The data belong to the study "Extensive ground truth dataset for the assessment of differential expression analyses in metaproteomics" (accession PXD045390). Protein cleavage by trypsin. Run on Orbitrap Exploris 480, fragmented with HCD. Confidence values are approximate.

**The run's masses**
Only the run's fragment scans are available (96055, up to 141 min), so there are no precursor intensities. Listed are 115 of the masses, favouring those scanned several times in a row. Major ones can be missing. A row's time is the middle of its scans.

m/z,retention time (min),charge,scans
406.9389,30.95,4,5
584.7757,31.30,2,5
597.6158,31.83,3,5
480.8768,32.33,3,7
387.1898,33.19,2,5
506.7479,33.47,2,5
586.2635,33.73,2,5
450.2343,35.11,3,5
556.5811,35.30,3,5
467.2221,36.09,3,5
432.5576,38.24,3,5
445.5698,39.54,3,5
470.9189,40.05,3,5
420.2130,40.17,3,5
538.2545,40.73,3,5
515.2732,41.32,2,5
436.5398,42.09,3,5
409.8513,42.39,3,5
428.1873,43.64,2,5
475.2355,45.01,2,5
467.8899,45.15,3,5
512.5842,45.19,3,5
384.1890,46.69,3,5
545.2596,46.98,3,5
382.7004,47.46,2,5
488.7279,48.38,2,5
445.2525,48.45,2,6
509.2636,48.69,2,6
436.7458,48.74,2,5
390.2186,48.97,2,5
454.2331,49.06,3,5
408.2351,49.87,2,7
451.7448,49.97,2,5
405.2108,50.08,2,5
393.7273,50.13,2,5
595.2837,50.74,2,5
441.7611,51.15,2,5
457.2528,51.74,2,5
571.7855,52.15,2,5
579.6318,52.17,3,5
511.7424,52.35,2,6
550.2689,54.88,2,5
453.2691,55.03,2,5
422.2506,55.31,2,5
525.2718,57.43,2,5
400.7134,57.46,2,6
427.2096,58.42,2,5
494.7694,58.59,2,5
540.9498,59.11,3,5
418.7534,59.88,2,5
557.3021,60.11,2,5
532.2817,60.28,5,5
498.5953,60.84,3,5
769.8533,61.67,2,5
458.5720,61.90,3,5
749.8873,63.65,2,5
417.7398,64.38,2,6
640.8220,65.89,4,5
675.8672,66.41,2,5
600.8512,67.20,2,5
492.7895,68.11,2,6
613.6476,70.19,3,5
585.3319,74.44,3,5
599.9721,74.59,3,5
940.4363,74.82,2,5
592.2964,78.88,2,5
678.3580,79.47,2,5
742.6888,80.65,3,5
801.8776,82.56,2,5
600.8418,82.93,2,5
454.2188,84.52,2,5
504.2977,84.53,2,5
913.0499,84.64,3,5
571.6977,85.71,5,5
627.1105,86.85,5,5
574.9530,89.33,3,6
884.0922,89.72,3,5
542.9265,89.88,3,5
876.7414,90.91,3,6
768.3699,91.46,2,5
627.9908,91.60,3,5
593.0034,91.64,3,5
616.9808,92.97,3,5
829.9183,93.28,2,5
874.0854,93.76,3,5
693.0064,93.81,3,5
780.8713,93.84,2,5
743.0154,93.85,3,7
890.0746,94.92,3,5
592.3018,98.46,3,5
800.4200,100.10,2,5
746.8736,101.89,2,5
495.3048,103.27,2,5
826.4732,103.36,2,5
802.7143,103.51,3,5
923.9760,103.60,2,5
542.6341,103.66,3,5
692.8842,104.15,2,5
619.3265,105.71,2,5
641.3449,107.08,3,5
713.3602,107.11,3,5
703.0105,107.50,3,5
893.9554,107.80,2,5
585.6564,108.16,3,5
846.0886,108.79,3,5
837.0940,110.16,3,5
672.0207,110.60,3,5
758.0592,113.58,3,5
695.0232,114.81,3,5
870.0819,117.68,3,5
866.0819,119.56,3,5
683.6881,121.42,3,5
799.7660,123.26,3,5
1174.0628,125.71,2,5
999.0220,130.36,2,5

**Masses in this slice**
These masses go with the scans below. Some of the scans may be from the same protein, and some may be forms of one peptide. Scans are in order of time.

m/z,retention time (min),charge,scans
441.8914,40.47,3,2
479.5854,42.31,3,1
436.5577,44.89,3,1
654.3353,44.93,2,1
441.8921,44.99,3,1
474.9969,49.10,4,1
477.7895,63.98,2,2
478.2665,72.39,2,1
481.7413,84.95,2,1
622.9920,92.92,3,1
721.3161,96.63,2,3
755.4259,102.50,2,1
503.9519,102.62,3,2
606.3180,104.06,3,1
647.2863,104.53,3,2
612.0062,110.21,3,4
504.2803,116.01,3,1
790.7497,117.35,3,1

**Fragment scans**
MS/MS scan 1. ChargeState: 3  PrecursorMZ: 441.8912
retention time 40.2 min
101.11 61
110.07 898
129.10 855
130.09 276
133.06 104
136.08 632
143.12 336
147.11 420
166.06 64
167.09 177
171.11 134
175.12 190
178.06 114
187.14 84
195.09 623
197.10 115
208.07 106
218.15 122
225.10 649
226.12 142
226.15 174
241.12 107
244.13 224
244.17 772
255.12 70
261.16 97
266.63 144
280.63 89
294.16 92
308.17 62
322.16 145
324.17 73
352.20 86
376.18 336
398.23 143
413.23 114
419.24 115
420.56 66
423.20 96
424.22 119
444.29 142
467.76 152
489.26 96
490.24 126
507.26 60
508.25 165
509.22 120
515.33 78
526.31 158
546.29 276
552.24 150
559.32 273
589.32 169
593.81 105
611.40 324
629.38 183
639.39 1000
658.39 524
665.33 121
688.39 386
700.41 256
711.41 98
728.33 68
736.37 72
Candidates:
1. M(ox)GANPHANGGLLR: 90%
Source protein: Probable phosphoketolase (xfp, Q1MCD9, Rhizobium johnstonii)
Peak annotations: 110.07: imm. H, 175.12: y1, 419.24: y8(2+), 420.56: p-64(3+), 423.20: b5-64, 467.76: y9(2+), 515.33: y5, 629.38: y6, 700.41: y7

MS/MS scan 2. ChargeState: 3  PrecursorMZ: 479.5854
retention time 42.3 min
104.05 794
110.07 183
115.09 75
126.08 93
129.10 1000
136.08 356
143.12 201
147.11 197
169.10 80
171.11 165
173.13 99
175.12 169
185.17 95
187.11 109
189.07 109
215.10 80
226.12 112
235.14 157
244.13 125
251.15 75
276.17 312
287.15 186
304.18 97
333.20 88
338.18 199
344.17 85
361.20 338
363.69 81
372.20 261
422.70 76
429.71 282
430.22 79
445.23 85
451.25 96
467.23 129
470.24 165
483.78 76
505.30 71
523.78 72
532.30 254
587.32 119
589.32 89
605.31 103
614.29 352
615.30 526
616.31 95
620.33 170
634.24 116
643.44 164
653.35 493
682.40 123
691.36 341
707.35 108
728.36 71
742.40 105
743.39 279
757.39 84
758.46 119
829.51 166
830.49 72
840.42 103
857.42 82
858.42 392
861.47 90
Candidates:
1. MGANPHAN(deam)GGLLRK: 95%
Source protein: Probable phosphoketolase (xfp, Q1MCD9, Rhizobium johnstonii)
Peak annotations: 104.05: imm. M, 110.07: imm. H, 129.10: y1-18, 147.11: y1, 189.07: b2, 483.78: y9(2+), 532.30: y10(2+), 653.35: y13(2+), 758.46: y7

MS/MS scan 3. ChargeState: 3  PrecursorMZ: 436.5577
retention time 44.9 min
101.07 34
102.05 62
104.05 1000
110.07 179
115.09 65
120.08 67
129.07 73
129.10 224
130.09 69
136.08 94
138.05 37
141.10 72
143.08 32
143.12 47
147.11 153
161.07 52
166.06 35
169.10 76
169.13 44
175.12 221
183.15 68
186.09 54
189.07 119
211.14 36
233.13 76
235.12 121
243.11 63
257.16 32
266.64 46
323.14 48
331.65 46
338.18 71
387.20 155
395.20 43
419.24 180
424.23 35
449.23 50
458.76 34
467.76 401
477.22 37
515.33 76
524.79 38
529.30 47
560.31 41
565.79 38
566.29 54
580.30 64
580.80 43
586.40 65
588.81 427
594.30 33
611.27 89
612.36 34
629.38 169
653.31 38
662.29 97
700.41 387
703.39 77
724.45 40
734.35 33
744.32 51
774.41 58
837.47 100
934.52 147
Against scan 1, the neutral mass is about 16.00 Da lighter. Recurring here: that scan's y1, y5, y7, y8(2+) and y9(2+).
Candidates:
1. MGANPHANGGLLR: 99%
Source protein: Probable phosphoketolase (xfp, Q1MCD9, Rhizobium johnstonii)
Peak annotations: 101.07: internal GA-28, 104.05: imm. M, 110.07: imm. H, 129.07: internal GA, 161.07: a2, 175.12: y1, 186.09: internal AN, 189.07: b2, 235.12: internal PH, 243.11: internal GAN, 323.14: internal HAN, 419.24: y8(2+), 467.76: y9(2+), 477.22: internal PHANG, 515.33: y5, 524.79: y10(2+), 560.31: y11(2+), 580.30: y12-17(2+), 588.81: y12(2+), 700.41: y7, 837.47: y8, 934.52: y9

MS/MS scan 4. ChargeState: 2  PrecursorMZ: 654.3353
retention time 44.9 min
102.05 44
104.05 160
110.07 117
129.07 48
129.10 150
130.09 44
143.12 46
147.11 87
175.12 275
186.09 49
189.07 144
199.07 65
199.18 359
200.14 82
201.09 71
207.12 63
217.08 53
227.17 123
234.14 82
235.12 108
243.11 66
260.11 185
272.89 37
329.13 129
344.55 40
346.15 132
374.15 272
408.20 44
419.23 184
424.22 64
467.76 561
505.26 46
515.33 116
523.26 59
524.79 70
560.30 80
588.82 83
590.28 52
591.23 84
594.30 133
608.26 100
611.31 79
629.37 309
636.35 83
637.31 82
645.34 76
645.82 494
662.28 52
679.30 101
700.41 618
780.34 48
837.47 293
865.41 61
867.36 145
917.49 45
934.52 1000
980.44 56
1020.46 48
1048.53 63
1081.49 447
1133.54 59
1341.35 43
Same neutral mass as scan 3, at another charge and at about the same time. Shared peaks include scan 3's y7, y8, y8(2+), y9, y9(2+), y10(2+), y11(2+) and y12(2+).
Candidates:
1. MGANPHANGGLLR: 99%
Source protein: Probable phosphoketolase (xfp, Q1MCD9, Rhizobium johnstonii)
Peak annotations: 104.05: imm. M, 110.07: imm. H, 129.07: internal GA, 175.12: y1, 186.09: internal AN, 189.07: b2, 199.18: internal LL-28, 207.12: internal PH-28, 227.17: internal LL, 235.12: internal PH, 243.11: internal GAN, 260.11: b3, 346.15: a4, 374.15: b4, 419.23: y8(2+), 467.76: y9(2+), 515.33: y5, 524.79: y10(2+), 560.30: y11(2+), 588.82: y12(2+), 591.23: b6-17, 608.26: b6, 629.37: y6, 645.34: p-18(2+), 645.82: p-17(2+), 662.28: b7-17, 679.30: b7, 700.41: y7, 837.47: y8, 917.49: y9-17, 934.52: y9, 1020.46: b11, 1133.54: b12

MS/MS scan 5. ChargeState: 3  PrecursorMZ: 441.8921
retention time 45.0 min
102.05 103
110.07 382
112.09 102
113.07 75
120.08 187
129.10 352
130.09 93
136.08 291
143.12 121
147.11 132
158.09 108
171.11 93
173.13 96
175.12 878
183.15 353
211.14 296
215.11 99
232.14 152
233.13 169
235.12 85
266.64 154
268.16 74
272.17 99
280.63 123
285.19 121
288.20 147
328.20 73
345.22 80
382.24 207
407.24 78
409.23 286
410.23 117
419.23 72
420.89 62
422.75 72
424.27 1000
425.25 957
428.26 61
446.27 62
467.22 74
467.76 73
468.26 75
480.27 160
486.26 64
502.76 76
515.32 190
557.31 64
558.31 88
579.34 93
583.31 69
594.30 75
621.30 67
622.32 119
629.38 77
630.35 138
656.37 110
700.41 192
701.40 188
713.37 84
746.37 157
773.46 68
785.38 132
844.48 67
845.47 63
Same precursor as scan 1, but 5 min later. Recurring here: scan 1's y1, y5, y6, y7, y8(2+) and y9(2+).
Candidates:
1. M(ox)GANPHANGGLLR: 99%
Source protein: Probable phosphoketolase (xfp, Q1MCD9, Rhizobium johnstonii)
Peak annotations: 110.07: imm. H, 112.09: imm. R-17, 158.09: y1-17, 175.12: y1, 288.20: y2, 419.23: y8(2+), 467.76: y9(2+), 515.32: y5, 629.38: y6, 700.41: y7
Looks chimeric with: DKIEPYVAPHR, charge 3, m/z 442.24; its peaks: 409.23: y3, 480.27: y4, 486.26: b4, 579.34: y5, 583.31: b5, 746.37: b6

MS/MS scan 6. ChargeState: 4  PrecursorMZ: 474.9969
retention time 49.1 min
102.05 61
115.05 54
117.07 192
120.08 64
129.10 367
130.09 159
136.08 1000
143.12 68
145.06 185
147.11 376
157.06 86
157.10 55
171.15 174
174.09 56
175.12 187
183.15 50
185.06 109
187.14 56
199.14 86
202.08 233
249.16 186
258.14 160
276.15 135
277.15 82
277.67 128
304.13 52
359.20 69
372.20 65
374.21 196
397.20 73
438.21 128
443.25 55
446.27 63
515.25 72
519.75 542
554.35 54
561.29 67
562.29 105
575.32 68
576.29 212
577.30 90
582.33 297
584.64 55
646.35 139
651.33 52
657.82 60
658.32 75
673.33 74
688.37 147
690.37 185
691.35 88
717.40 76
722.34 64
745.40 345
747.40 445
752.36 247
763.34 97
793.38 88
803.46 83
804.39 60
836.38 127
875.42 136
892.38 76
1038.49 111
Candidates: no reliable match
Part of the spectrum fits: GSARPLYIYADRQEEK, charge 4, m/z 474.75; its peaks: 145.06: b2, 147.11: y1, 276.15: y2, 372.20: b4, 582.33: b6, 745.40: b7, 804.39: y6, 875.42: y7, 1038.49: y8

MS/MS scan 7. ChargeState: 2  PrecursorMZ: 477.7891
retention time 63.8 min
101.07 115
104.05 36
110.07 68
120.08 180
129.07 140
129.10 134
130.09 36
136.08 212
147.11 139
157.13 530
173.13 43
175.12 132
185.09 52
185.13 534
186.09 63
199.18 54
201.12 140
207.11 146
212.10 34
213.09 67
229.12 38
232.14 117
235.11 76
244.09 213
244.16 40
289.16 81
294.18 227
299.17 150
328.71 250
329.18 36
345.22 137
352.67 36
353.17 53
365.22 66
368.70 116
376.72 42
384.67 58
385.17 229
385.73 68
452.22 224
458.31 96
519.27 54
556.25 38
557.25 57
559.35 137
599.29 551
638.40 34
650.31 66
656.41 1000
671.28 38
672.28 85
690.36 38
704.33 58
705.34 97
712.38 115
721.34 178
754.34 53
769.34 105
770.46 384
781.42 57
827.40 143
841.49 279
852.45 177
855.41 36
Candidates:
1. IANPTILGR: 99%
Source protein: Probable phosphoketolase (xfp, Q1MCD9, Rhizobium johnstonii)
Peak annotations: 157.13: a2, 175.12: y1, 185.13: b2, 186.09: internal AN, 212.10: internal NP, 232.14: y2, 299.17: b3, 328.71: y6(2+), 345.22: y3, 376.72: y7-18(2+), 385.73: y7(2+), 458.31: y4, 559.35: y5, 638.40: y6-18, 656.41: y6, 770.46: y7, 841.49: y8
Looks chimeric with: GADIFYGGR, charge 2, m/z 478.23; its peaks: 129.07: b2, 244.09: b3, 289.16: y3, 452.22: y4, 599.29: y5, 712.38: y6, 827.40: y7

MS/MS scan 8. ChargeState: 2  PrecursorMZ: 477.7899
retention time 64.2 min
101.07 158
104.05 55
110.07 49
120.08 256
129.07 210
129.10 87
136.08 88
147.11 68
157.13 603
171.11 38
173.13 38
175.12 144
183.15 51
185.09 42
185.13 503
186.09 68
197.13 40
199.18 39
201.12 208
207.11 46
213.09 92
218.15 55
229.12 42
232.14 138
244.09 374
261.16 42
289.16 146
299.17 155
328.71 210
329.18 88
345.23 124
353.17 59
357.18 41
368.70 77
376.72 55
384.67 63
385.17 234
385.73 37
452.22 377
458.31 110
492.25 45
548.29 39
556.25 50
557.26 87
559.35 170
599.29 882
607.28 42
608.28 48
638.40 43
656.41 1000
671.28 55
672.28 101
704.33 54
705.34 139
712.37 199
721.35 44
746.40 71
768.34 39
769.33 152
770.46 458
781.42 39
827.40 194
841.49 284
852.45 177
The same precursor as scan 7 and at about the same time. Shared peaks include scan 7's y3, y4, y5, y6, y6(2+), y7, y7(2+) and y8.
Candidates:
1. IANPTILGR: 99%
Source protein: Probable phosphoketolase (xfp, Q1MCD9, Rhizobium johnstonii)
Peak annotations: 157.13: a2, 171.11: internal LG, 175.12: y1, 185.13: b2, 186.09: internal AN, 232.14: y2, 299.17: b3, 328.71: y6(2+), 345.23: y3, 376.72: y7-18(2+), 385.73: y7(2+), 458.31: y4, 559.35: y5, 638.40: y6-18, 656.41: y6, 770.46: y7, 841.49: y8
Looks chimeric with: GADIFYGGR, charge 2, m/z 478.23; its peaks: 129.07: b2, 244.09: b3, 289.16: y3, 357.18: b4, 452.22: y4, 599.29: y5, 712.37: y6, 827.40: y7

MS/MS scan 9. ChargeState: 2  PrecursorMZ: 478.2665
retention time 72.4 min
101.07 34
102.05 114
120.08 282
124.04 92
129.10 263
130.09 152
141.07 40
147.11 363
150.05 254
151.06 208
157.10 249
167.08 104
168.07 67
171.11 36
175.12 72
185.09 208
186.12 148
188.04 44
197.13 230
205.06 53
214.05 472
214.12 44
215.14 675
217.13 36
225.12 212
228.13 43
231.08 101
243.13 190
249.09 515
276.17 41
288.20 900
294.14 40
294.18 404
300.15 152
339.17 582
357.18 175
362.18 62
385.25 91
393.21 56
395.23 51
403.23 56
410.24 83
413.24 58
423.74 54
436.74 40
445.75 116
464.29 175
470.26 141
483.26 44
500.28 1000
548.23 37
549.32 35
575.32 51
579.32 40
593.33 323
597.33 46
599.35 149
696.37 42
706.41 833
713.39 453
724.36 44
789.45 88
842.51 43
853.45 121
Candidates:
1. ELNVPDIR: 98%
Source protein: Probable phosphoketolase (xfp, Q1MCD9, Rhizobium johnstonii)
Peak annotations: 102.05: a1, 175.12: y1, 215.14: a2, 225.12: b2-18, 243.13: b2, 288.20: y2, 339.17: b3-18, 357.18: b3, 403.23: y3, 483.26: y4-17, 500.28: y4, 599.35: y5, 696.37: y6-17, 713.39: y6
Looks chimeric with: TM(ox)IEGIFK, charge 2, m/z 477.75; its peaks: 147.11: y1, 249.09: b2, 294.18: y2, 362.18: b3, 464.29: y4, 548.23: b5, 593.33: y5, 706.41: y6, 853.45: y7

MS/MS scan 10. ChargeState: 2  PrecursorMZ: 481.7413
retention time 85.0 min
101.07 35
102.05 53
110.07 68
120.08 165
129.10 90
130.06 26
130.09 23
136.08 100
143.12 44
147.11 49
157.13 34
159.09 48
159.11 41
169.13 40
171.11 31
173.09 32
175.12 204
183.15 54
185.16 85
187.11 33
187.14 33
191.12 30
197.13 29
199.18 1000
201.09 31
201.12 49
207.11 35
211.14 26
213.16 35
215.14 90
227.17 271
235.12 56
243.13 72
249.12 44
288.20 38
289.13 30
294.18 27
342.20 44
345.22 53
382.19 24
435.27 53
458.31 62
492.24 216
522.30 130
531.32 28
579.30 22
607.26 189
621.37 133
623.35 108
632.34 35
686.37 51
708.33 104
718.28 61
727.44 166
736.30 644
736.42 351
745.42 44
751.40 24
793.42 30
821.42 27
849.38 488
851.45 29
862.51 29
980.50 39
Candidates:
1. ILEDWMR: 98%
Source protein: Probable phosphoketolase (xfp, Q1MCD9, Rhizobium johnstonii)
Peak annotations: 102.05: imm. E, 159.09: imm. W, 175.12: y1, 199.18: a2, 215.14: internal LE-28, 227.17: b2, 243.13: internal LE, 289.13: y2-17, 492.24: y3, 607.26: y4, 736.30: y5, 849.38: y6

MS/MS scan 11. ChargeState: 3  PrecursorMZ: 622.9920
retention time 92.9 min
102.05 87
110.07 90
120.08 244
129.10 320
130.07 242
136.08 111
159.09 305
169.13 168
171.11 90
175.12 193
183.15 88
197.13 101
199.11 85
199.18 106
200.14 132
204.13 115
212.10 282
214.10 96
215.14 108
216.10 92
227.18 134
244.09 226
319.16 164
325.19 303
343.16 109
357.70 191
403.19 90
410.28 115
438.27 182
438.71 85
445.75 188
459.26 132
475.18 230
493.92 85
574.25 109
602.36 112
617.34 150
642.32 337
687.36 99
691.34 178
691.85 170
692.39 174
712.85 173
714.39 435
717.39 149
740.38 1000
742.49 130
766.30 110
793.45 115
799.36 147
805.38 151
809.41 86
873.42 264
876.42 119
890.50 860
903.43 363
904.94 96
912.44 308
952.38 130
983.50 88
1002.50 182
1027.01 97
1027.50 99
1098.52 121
Candidates: no confident match
Part of the spectrum fits: IPNIPFDDVPVGKDEHDNIVTR, charge 4, m/z 623.32; its peaks: 175.12: y1, 325.19: b3, 438.27: b4, 602.36: y5, 717.39: y6, 912.44: b8, 1098.52: y9

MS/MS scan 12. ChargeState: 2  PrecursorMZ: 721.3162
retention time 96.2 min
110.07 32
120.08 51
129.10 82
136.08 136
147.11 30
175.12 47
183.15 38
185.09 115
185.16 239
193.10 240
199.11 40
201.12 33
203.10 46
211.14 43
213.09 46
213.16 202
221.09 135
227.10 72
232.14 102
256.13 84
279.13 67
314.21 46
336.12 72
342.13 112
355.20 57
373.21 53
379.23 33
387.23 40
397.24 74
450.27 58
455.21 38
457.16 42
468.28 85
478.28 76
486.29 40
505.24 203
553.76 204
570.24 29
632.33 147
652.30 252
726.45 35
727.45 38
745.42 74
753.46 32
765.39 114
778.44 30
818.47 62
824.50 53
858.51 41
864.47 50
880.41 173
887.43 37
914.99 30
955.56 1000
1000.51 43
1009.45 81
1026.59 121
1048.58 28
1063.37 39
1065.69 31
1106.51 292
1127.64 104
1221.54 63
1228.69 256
Candidates:
1. GYDPEDLFGTDGR: 60%
2. GYDPEDLFSADGR: 40%
The fragments do not clearly separate these candidates.
Source protein: Probable phosphoketolase (xfp, Q1MCD9, Rhizobium johnstonii), if the peptide is right
Peak annotations for the leading candidate: 120.08: imm. F, 136.08: imm. Y, 175.12: y1, 193.10: a2, 221.09: b2, 232.14: y2, 336.12: b3, 342.13: internal DPE, 455.21: internal PEDL, 457.16: internal DPED, 505.24: y5, 553.76: y10(2+), 652.30: y6, 765.39: y7, 880.41: y8, 1009.45: y9, 1106.51: y10, 1221.54: y11
Looks chimeric with: IVTTAPLIGEAISR, charge 2, m/z 720.92; its peaks: 213.16: b2, 314.21: b3, 486.29: b5, 632.33: y6, 745.42: y7, 858.51: y8, 955.56: y9, 1026.59: y10, 1127.64: y11, 1228.69: y12

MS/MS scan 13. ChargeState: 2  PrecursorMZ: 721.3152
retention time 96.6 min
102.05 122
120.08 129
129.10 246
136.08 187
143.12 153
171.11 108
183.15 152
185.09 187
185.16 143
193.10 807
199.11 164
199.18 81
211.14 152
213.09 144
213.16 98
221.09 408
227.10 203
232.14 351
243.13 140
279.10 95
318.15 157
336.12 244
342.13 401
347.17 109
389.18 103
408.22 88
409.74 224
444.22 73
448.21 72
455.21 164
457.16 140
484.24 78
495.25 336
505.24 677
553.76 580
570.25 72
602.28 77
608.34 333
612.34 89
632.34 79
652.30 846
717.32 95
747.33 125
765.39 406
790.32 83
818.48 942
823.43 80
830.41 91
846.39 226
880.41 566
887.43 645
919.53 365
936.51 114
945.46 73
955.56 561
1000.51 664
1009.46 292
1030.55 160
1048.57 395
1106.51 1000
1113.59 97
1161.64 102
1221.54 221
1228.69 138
Candidates:
1. GYDPEDLFGTDGR: 85%
2. GYDPEDLFSADGR: 10%
The fragments do not clearly separate these candidates.
Source protein: Probable phosphoketolase (xfp, Q1MCD9, Rhizobium johnstonii)
Peak annotations for the leading candidate: 102.05: imm. E, 120.08: imm. F, 136.08: imm. Y, 185.09: internal DP-28, 193.10: a2, 199.11: internal PE-28, 213.09: internal DP, 221.09: b2, 227.10: internal PE, 232.14: y2, 279.10: internal YD, 336.12: b3, 342.13: internal DPE, 347.17: y3, 448.21: y4, 455.21: internal PEDL, 457.16: internal DPED, 505.24: y5, 553.76: y10(2+), 652.30: y6, 765.39: y7, 790.32: b7, 880.41: y8, 1009.46: y9, 1106.51: y10, 1221.54: y11
Looks chimeric with: GLM(ox)AKPSGEIIETPIISNFK, charge 3, m/z 721.06; its peaks: 171.11: b2, 318.15: b3, 389.18: b4, 408.22: y3, 495.25: y4, 608.34: y5, 818.48: y7, 887.43: b9, 919.53: y8, 1000.51: b10, 1048.57: y9, 1113.59: b11, 1161.64: y10

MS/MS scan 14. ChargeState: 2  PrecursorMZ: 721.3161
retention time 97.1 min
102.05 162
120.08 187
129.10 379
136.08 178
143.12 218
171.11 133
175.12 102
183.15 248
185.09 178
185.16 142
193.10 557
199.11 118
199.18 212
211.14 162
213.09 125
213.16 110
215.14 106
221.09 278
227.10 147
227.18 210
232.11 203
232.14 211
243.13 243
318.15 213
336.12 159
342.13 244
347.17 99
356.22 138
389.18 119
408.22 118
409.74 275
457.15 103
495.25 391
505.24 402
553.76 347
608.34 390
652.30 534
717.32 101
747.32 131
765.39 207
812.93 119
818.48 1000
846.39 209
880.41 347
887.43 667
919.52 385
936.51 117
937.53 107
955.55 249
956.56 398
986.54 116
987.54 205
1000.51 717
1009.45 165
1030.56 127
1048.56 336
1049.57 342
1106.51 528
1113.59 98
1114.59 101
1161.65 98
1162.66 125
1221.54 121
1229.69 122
Same precursor as scan 13 and at about the same time. The peaks in common include that scan's y5, y6, y7, y8, y9, y10, y10(2+) and y11.
Candidates:
1. GYDPEDLFGTDGR: 55%
2. GYDPEDLFSADGR: 40%
The fragments do not clearly separate these candidates.
Source protein: Probable phosphoketolase (xfp, Q1MCD9, Rhizobium johnstonii), if the peptide is right
Peak annotations for the leading candidate: 102.05: imm. E, 120.08: imm. F, 136.08: imm. Y, 175.12: y1, 193.10: a2, 221.09: b2, 232.14: y2, 336.12: b3, 342.13: internal DPE, 347.17: y3, 457.15: internal DPED, 505.24: y5, 553.76: y10(2+), 652.30: y6, 765.39: y7, 880.41: y8, 1009.45: y9, 1106.51: y10, 1221.54: y11
Looks chimeric with: GLM(ox)AKPSGEIIETPIISNFK, charge 3, m/z 721.06; its peaks: 171.11: b2, 318.15: b3, 389.18: b4, 408.22: y3, 495.25: y4, 608.34: y5, 818.48: y7, 887.43: b9, 919.52: y8, 1000.51: b10, 1048.56: y9, 1113.59: b11, 1161.65: y10

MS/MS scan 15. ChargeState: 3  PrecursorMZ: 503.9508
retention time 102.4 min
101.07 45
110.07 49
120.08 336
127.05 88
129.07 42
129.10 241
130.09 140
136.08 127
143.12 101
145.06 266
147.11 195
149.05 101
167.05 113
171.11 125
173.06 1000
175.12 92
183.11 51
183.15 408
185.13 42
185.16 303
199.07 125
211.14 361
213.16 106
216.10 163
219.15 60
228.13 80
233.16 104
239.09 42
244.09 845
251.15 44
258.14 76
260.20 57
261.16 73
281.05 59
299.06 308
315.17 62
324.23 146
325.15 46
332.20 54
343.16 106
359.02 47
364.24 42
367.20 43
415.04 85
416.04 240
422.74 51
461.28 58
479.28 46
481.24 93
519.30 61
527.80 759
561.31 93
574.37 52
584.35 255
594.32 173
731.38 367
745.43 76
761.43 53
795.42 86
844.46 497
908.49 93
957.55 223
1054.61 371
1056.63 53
Candidates:
1. DGAVLPILHLNGYK: 99%
Source protein: Probable phosphoketolase (xfp, Q1MCD9, Rhizobium johnstonii)
Peak annotations: 101.07: internal GA-28, 110.07: imm. H, 129.07: internal GA, 129.10: y1-18, 130.09: y1-17, 136.08: imm. Y, 143.12: internal AV-28, 145.06: a2, 147.11: y1, 171.11: internal AV, 173.06: b2, 183.15: internal LP-28, 185.16: internal VL-28, 211.14: internal LP, 213.16: internal VL, 216.10: a3, 228.13: internal LN, 244.09: b3, 251.15: internal LH, 315.17: a4, 324.23: internal LPI, 325.15: b4-18, 343.16: b4, 364.24: internal ILH, 367.20: y3, 422.74: y7(2+), 461.28: internal PILH, 479.28: y8(2+), 481.24: y4, 519.30: y9-17(2+), 527.80: y9(2+), 574.37: internal PILHL, 584.35: y10(2+), 594.32: y5, 731.38: y6, 844.46: y7, 957.55: y8, 1054.61: y9

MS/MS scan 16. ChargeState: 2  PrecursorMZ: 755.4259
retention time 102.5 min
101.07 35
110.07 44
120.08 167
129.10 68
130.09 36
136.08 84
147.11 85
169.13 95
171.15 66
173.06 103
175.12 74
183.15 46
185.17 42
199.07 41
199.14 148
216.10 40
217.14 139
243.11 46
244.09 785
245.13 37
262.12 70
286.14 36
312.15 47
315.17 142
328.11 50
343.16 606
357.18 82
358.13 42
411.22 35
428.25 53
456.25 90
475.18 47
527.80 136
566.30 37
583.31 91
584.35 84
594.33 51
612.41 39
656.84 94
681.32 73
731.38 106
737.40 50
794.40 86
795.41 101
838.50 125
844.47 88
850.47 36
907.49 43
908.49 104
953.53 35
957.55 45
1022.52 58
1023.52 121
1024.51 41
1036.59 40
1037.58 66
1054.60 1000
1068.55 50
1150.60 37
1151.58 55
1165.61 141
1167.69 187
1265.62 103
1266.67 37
Same neutral mass as scan 15, in a different charge state and at about the same time. The peaks in common include that scan's y1, y5, y6, y7, y8, y9, y9(2+) and y10(2+).
Candidates:
1. DGAVLPILHLNGYK: 99%
Source protein: Probable phosphoketolase (xfp, Q1MCD9, Rhizobium johnstonii)
Peak annotations: 110.07: imm. H, 129.10: y1-18, 130.09: y1-17, 136.08: imm. Y, 147.11: y1, 173.06: b2, 216.10: a3, 244.09: b3, 315.17: a4, 343.16: b4, 428.25: a5, 456.25: b5, 527.80: y9(2+), 584.35: y10(2+), 594.33: y5, 731.38: y6, 844.47: y7, 957.55: y8, 1037.58: y9-17, 1054.60: y9, 1167.69: y10

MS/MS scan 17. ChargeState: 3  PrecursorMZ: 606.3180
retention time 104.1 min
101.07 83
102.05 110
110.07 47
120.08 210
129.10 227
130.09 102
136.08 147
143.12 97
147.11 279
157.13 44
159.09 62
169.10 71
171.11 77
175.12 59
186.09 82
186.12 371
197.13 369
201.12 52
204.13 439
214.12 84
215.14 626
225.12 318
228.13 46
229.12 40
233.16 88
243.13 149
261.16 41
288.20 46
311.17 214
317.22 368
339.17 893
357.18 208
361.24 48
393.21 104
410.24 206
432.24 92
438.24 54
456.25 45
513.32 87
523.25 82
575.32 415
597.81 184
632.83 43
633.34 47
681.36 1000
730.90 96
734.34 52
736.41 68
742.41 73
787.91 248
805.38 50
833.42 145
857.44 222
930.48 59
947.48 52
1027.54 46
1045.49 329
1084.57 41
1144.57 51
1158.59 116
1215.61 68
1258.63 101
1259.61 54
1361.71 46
Compared with scan 9, the neutral mass is about 861.41 Da heavier. The peaks in common include scan 9's b2 and b3. Shifted by that mass: scan 9's y4 to 1361.71 (y12 here).
Candidates:
1. ELNVPDIRDYAVDIGK: 99%
Source protein: Probable phosphoketolase (xfp, Q1MCD9, Rhizobium johnstonii)
Peak annotations: 102.05: a1, 129.10: y1-18, 130.09: y1-17, 136.08: imm. Y, 143.12: internal AV-28, 147.11: y1, 171.11: internal AV, 186.12: y2-18, 197.13: internal VP, 201.12: internal DI-28, 204.13: y2, 214.12: internal NV, 215.14: a2, 225.12: b2-18, 228.13: internal LN, 229.12: internal DI, 243.13: b2, 311.17: internal NVP, 317.22: y3, 339.17: b3-18, 357.18: b3, 432.24: y4, 438.24: b4-18, 456.25: b4, 575.32: y10(2+), 632.83: y11(2+), 633.34: y11(2+) M+1, 681.36: y12(2+), 730.90: y13(2+), 787.91: y14(2+), 1215.61: b10, 1361.71: y12
Looks chimeric with: QGGIDSFFTIK, charge 2, m/z 606.82; its peaks: 361.24: y3, 742.41: y6, 857.44: y7, 1084.57: y10

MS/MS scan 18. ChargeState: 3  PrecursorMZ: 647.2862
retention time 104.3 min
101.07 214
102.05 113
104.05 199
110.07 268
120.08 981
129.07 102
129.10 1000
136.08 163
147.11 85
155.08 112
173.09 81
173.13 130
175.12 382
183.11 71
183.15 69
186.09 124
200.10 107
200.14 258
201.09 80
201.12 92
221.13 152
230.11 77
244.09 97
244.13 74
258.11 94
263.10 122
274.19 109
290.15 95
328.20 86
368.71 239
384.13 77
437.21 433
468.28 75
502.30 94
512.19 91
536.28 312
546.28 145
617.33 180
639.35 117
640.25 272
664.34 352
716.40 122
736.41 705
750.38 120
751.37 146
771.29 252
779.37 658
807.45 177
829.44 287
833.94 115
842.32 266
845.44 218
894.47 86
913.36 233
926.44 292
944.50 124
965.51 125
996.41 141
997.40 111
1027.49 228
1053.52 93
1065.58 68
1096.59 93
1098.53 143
Candidates:
1. DMHQQMAATFDQVFDR: 99%
Source protein: Probable phosphoketolase (xfp, Q1MCD9, Rhizobium johnstonii)
Peak annotations: 101.07: imm. Q, 104.05: imm. M, 110.07: imm. H, 120.08: imm. F, 155.08: internal AT-18, 173.09: internal AT, 175.12: y1, 244.09: internal DQ, 244.13: internal AAT, 263.10: internal FD, 290.15: y2, 384.13: b3, 437.21: y3, 512.19: b4, 536.28: y4, 640.25: b5, 664.34: y5, 771.29: b6, 779.37: y6, 842.32: b7, 913.36: b8, 926.44: y7, 996.41: b9-18, 997.40: b9-17, 1027.49: y8, 1098.53: y9
Looks chimeric with: AKQEPLTVFHSALENIAPHVEVR, charge 4, m/z 647.10; its peaks: 200.14: b2, 274.19: y2, 328.20: b3, 502.30: y4, 639.35: y5, 736.41: y6, 807.45: y7

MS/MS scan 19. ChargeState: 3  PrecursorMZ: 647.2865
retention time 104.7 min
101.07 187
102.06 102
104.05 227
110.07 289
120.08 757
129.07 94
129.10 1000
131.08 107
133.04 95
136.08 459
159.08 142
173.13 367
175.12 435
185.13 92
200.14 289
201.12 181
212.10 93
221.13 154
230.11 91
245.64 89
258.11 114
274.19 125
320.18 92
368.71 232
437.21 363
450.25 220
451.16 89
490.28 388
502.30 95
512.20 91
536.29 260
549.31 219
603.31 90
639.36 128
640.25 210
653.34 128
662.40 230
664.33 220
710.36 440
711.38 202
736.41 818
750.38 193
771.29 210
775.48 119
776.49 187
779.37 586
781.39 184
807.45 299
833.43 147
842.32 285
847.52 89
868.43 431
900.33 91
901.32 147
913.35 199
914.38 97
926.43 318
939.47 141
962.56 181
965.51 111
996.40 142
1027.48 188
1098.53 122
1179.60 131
Same precursor as scan 18 and at about the same time. The peaks in common include scan 18's y1, y3, y4, y5, y6, y7, y8 and y9.
Candidates:
1. DMHQQMAATFDQVFDR: 99%
Source protein: Probable phosphoketolase (xfp, Q1MCD9, Rhizobium johnstonii)
Peak annotations: 101.07: imm. Q, 104.05: imm. M, 110.07: imm. H, 120.08: imm. F, 175.12: y1, 437.21: y3, 512.20: b4, 536.29: y4, 640.25: b5, 664.33: y5, 771.29: b6, 779.37: y6, 842.32: b7, 913.35: b8, 926.43: y7, 996.40: b9-18, 1027.48: y8, 1098.53: y9
Looks chimeric with: AKQEPLTVFHSALENIAPHVEVR, charge 4, m/z 647.10; its peaks: 200.14: b2, 274.19: y2, 502.30: y4, 639.36: y5, 736.41: y6, 807.45: y7

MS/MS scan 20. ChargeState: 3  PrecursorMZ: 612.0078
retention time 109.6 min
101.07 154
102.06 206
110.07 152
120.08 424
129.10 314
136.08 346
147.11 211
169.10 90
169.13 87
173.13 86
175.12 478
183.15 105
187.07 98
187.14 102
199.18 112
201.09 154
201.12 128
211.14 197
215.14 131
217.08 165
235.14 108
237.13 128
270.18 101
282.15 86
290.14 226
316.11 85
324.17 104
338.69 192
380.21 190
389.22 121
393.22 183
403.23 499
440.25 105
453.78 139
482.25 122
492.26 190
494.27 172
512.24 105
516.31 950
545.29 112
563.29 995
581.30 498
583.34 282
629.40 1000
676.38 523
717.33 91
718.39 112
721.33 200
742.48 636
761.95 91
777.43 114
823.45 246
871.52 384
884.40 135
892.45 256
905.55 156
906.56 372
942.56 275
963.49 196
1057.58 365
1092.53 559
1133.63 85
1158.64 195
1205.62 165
Candidates:
1. HVSPAALTDAELILIDR: 99%
Source protein: Probable phosphoketolase (xfp, Q1MCD9, Rhizobium johnstonii)
Peak annotations: 102.06: imm. E, 110.07: imm. H, 169.10: internal PA, 175.12: y1, 187.07: internal DA, 187.14: internal LT-28, 201.09: internal AE, 215.14: internal LT, 217.08: internal TD, 237.13: b2, 282.15: b6(2+), 290.14: y2, 316.11: internal DAE, 324.17: b3, 338.69: b7(2+), 380.21: b8-18(2+), 389.22: b8(2+), 403.23: y3, 482.25: b10(2+), 492.26: b5, 516.31: y4, 545.29: b6-18, 563.29: b6, 629.40: y5, 676.38: b7, 742.48: y6, 777.43: b8, 871.52: y7, 892.45: b9, 942.56: y8, 963.49: b10, 1057.58: y9, 1092.53: b11, 1158.64: y10, 1205.62: b12
Looks chimeric with: FKDC(cam)GIYVLDTPKDVISTAFR, charge 4, m/z 612.07; its peaks: 393.22: y3, 494.27: y4, 581.30: y5, 721.33: b6, 884.40: b7, 1133.63: y10

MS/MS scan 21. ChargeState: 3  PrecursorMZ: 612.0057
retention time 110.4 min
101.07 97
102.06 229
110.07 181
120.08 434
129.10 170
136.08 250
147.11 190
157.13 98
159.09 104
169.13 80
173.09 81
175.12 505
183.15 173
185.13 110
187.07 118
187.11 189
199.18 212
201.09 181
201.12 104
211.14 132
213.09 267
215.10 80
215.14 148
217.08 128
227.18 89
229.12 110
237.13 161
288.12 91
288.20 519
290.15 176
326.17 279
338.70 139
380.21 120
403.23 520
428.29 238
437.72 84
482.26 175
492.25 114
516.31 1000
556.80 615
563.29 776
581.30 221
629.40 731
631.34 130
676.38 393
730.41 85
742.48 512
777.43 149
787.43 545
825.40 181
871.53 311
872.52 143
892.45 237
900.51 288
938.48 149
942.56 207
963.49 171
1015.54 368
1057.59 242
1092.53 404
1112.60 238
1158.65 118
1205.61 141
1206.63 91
Same precursor as scan 20. Recurring here: that scan's y3, y4, y5, y6, y7, y8, y9 and y10.
Candidates:
1. HVSPAALTDAELILIDR: 99%
Source protein: Probable phosphoketolase (xfp, Q1MCD9, Rhizobium johnstonii)
Peak annotations: 102.06: imm. E, 110.07: imm. H, 157.13: internal AL-28, 173.09: internal AE-28, 175.12: y1, 185.13: internal AL, 187.07: internal DA, 187.11: internal VS, 199.18: internal LI-28, 201.09: internal AE, 201.12: internal ID-28, 215.14: internal LT, 217.08: internal TD, 227.18: internal LI, 229.12: internal ID, 237.13: b2, 288.12: internal TDA, 290.15: y2, 338.70: b7(2+), 380.21: b8-18(2+), 403.23: y3, 437.72: b9-18(2+), 482.26: b10(2+), 492.25: b5, 516.31: y4, 563.29: b6, 629.40: y5, 676.38: b7, 742.48: y6, 777.43: b8, 871.53: y7, 892.45: b9, 942.56: y8, 963.49: b10, 1057.59: y9, 1092.53: b11, 1158.65: y10, 1205.61: b12

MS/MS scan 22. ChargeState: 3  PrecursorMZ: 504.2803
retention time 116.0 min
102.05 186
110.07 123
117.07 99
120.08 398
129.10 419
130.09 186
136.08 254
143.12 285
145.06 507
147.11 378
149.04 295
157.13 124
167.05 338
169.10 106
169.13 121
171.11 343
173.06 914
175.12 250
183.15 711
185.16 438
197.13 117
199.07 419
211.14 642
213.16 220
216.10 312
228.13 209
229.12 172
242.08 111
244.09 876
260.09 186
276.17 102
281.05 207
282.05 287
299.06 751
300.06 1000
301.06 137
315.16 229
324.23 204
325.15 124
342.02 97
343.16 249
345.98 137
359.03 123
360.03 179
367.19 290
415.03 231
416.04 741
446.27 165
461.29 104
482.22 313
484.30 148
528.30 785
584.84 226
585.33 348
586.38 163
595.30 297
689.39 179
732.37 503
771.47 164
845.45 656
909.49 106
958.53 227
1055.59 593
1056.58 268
Against scan 16, the neutral mass is about 0.98 Da heavier. Shared peaks include that scan's b2, b3, b4 and y1. Moved by the same mass: that scan's y5 to 595.30, y6 to 732.37, y7 to 845.45, y8 to 958.53, y9 to 1055.59.
Candidates:
1. DGAVLPILHLN(deam)GYK: 98%
Source protein: Probable phosphoketolase (xfp, Q1MCD9, Rhizobium johnstonii)
Peak annotations: 110.07: imm. H, 129.10: y1-18, 130.09: y1-17, 136.08: imm. Y, 145.06: a2, 147.11: y1, 173.06: b2, 216.10: a3, 228.13: internal GAV, 244.09: b3, 315.16: a4, 324.23: internal LPI, 325.15: b4-18, 343.16: b4, 367.19: y3, 461.29: internal PILH, 482.22: y4, 528.30: y9(2+), 584.84: y10(2+), 595.30: y5, 732.37: y6, 845.45: y7, 958.53: y8, 1055.59: y9

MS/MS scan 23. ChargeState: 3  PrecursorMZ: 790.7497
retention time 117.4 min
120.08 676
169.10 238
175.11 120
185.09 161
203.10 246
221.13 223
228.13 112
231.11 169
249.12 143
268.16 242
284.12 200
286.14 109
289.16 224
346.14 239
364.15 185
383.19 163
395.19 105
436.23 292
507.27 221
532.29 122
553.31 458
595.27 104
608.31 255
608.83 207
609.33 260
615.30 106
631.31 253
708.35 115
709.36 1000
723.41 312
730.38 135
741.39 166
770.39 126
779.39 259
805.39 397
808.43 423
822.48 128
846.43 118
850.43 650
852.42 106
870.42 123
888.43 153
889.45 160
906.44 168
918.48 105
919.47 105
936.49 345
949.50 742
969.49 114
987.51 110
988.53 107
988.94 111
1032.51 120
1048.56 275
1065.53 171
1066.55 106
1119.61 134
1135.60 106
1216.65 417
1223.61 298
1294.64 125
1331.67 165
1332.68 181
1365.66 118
Candidates: not identified
Part of the spectrum fits: TTTTDLTTAVAAGTEQVTTAFGGR, charge 3, m/z 790.73; its peaks: 203.10: b2, 289.16: y3, 436.23: y4, 507.27: y5, 608.31: y6, 709.36: y7, 808.43: y8, 906.44: b9, 936.49: y9, 1065.53: y10, 1223.61: y12, 1294.64: y13

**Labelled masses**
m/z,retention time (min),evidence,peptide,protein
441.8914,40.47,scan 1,M(ox)GANPHANGGLLR,xfp
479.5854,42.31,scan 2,MGANPHAN(deam)GGLLRK,xfp
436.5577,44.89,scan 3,MGANPHANGGLLR,xfp
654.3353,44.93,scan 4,MGANPHANGGLLR,xfp
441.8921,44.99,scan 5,M(ox)GANPHANGGLLR,xfp
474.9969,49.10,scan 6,unassigned,-
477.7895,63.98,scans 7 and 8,IANPTILGR,xfp
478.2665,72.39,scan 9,ELNVPDIR,xfp
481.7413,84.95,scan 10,ILEDWMR,xfp
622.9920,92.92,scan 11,unassigned,-
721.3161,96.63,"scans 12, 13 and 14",GYDPEDLFGTDGR,xfp
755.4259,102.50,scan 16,DGAVLPILHLNGYK,xfp
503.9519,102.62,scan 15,DGAVLPILHLNGYK,xfp
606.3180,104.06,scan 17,ELNVPDIRDYAVDIGK,xfp
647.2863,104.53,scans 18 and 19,DMHQQMAATFDQVFDR,xfp
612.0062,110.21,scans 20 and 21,HVSPAALTDAELILIDR,xfp
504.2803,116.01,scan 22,DGAVLPILHLN(deam)GYK,xfp
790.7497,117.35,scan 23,unassigned,-

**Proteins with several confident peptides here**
- Scans 1, 2, 3, 4, 5, 7, 8, 9, 10, 13, 15, 16, 17, 18, 19, 20, 21 and 22: 10 peptides of Probable phosphoketolase (xfp, Q1MCD9, Rhizobium johnstonii). These scans cover residues 4-20, 198-220, 247-262, 327-346 and 362-391 of its 794 residues. Scans 12 and 14 may belong here too.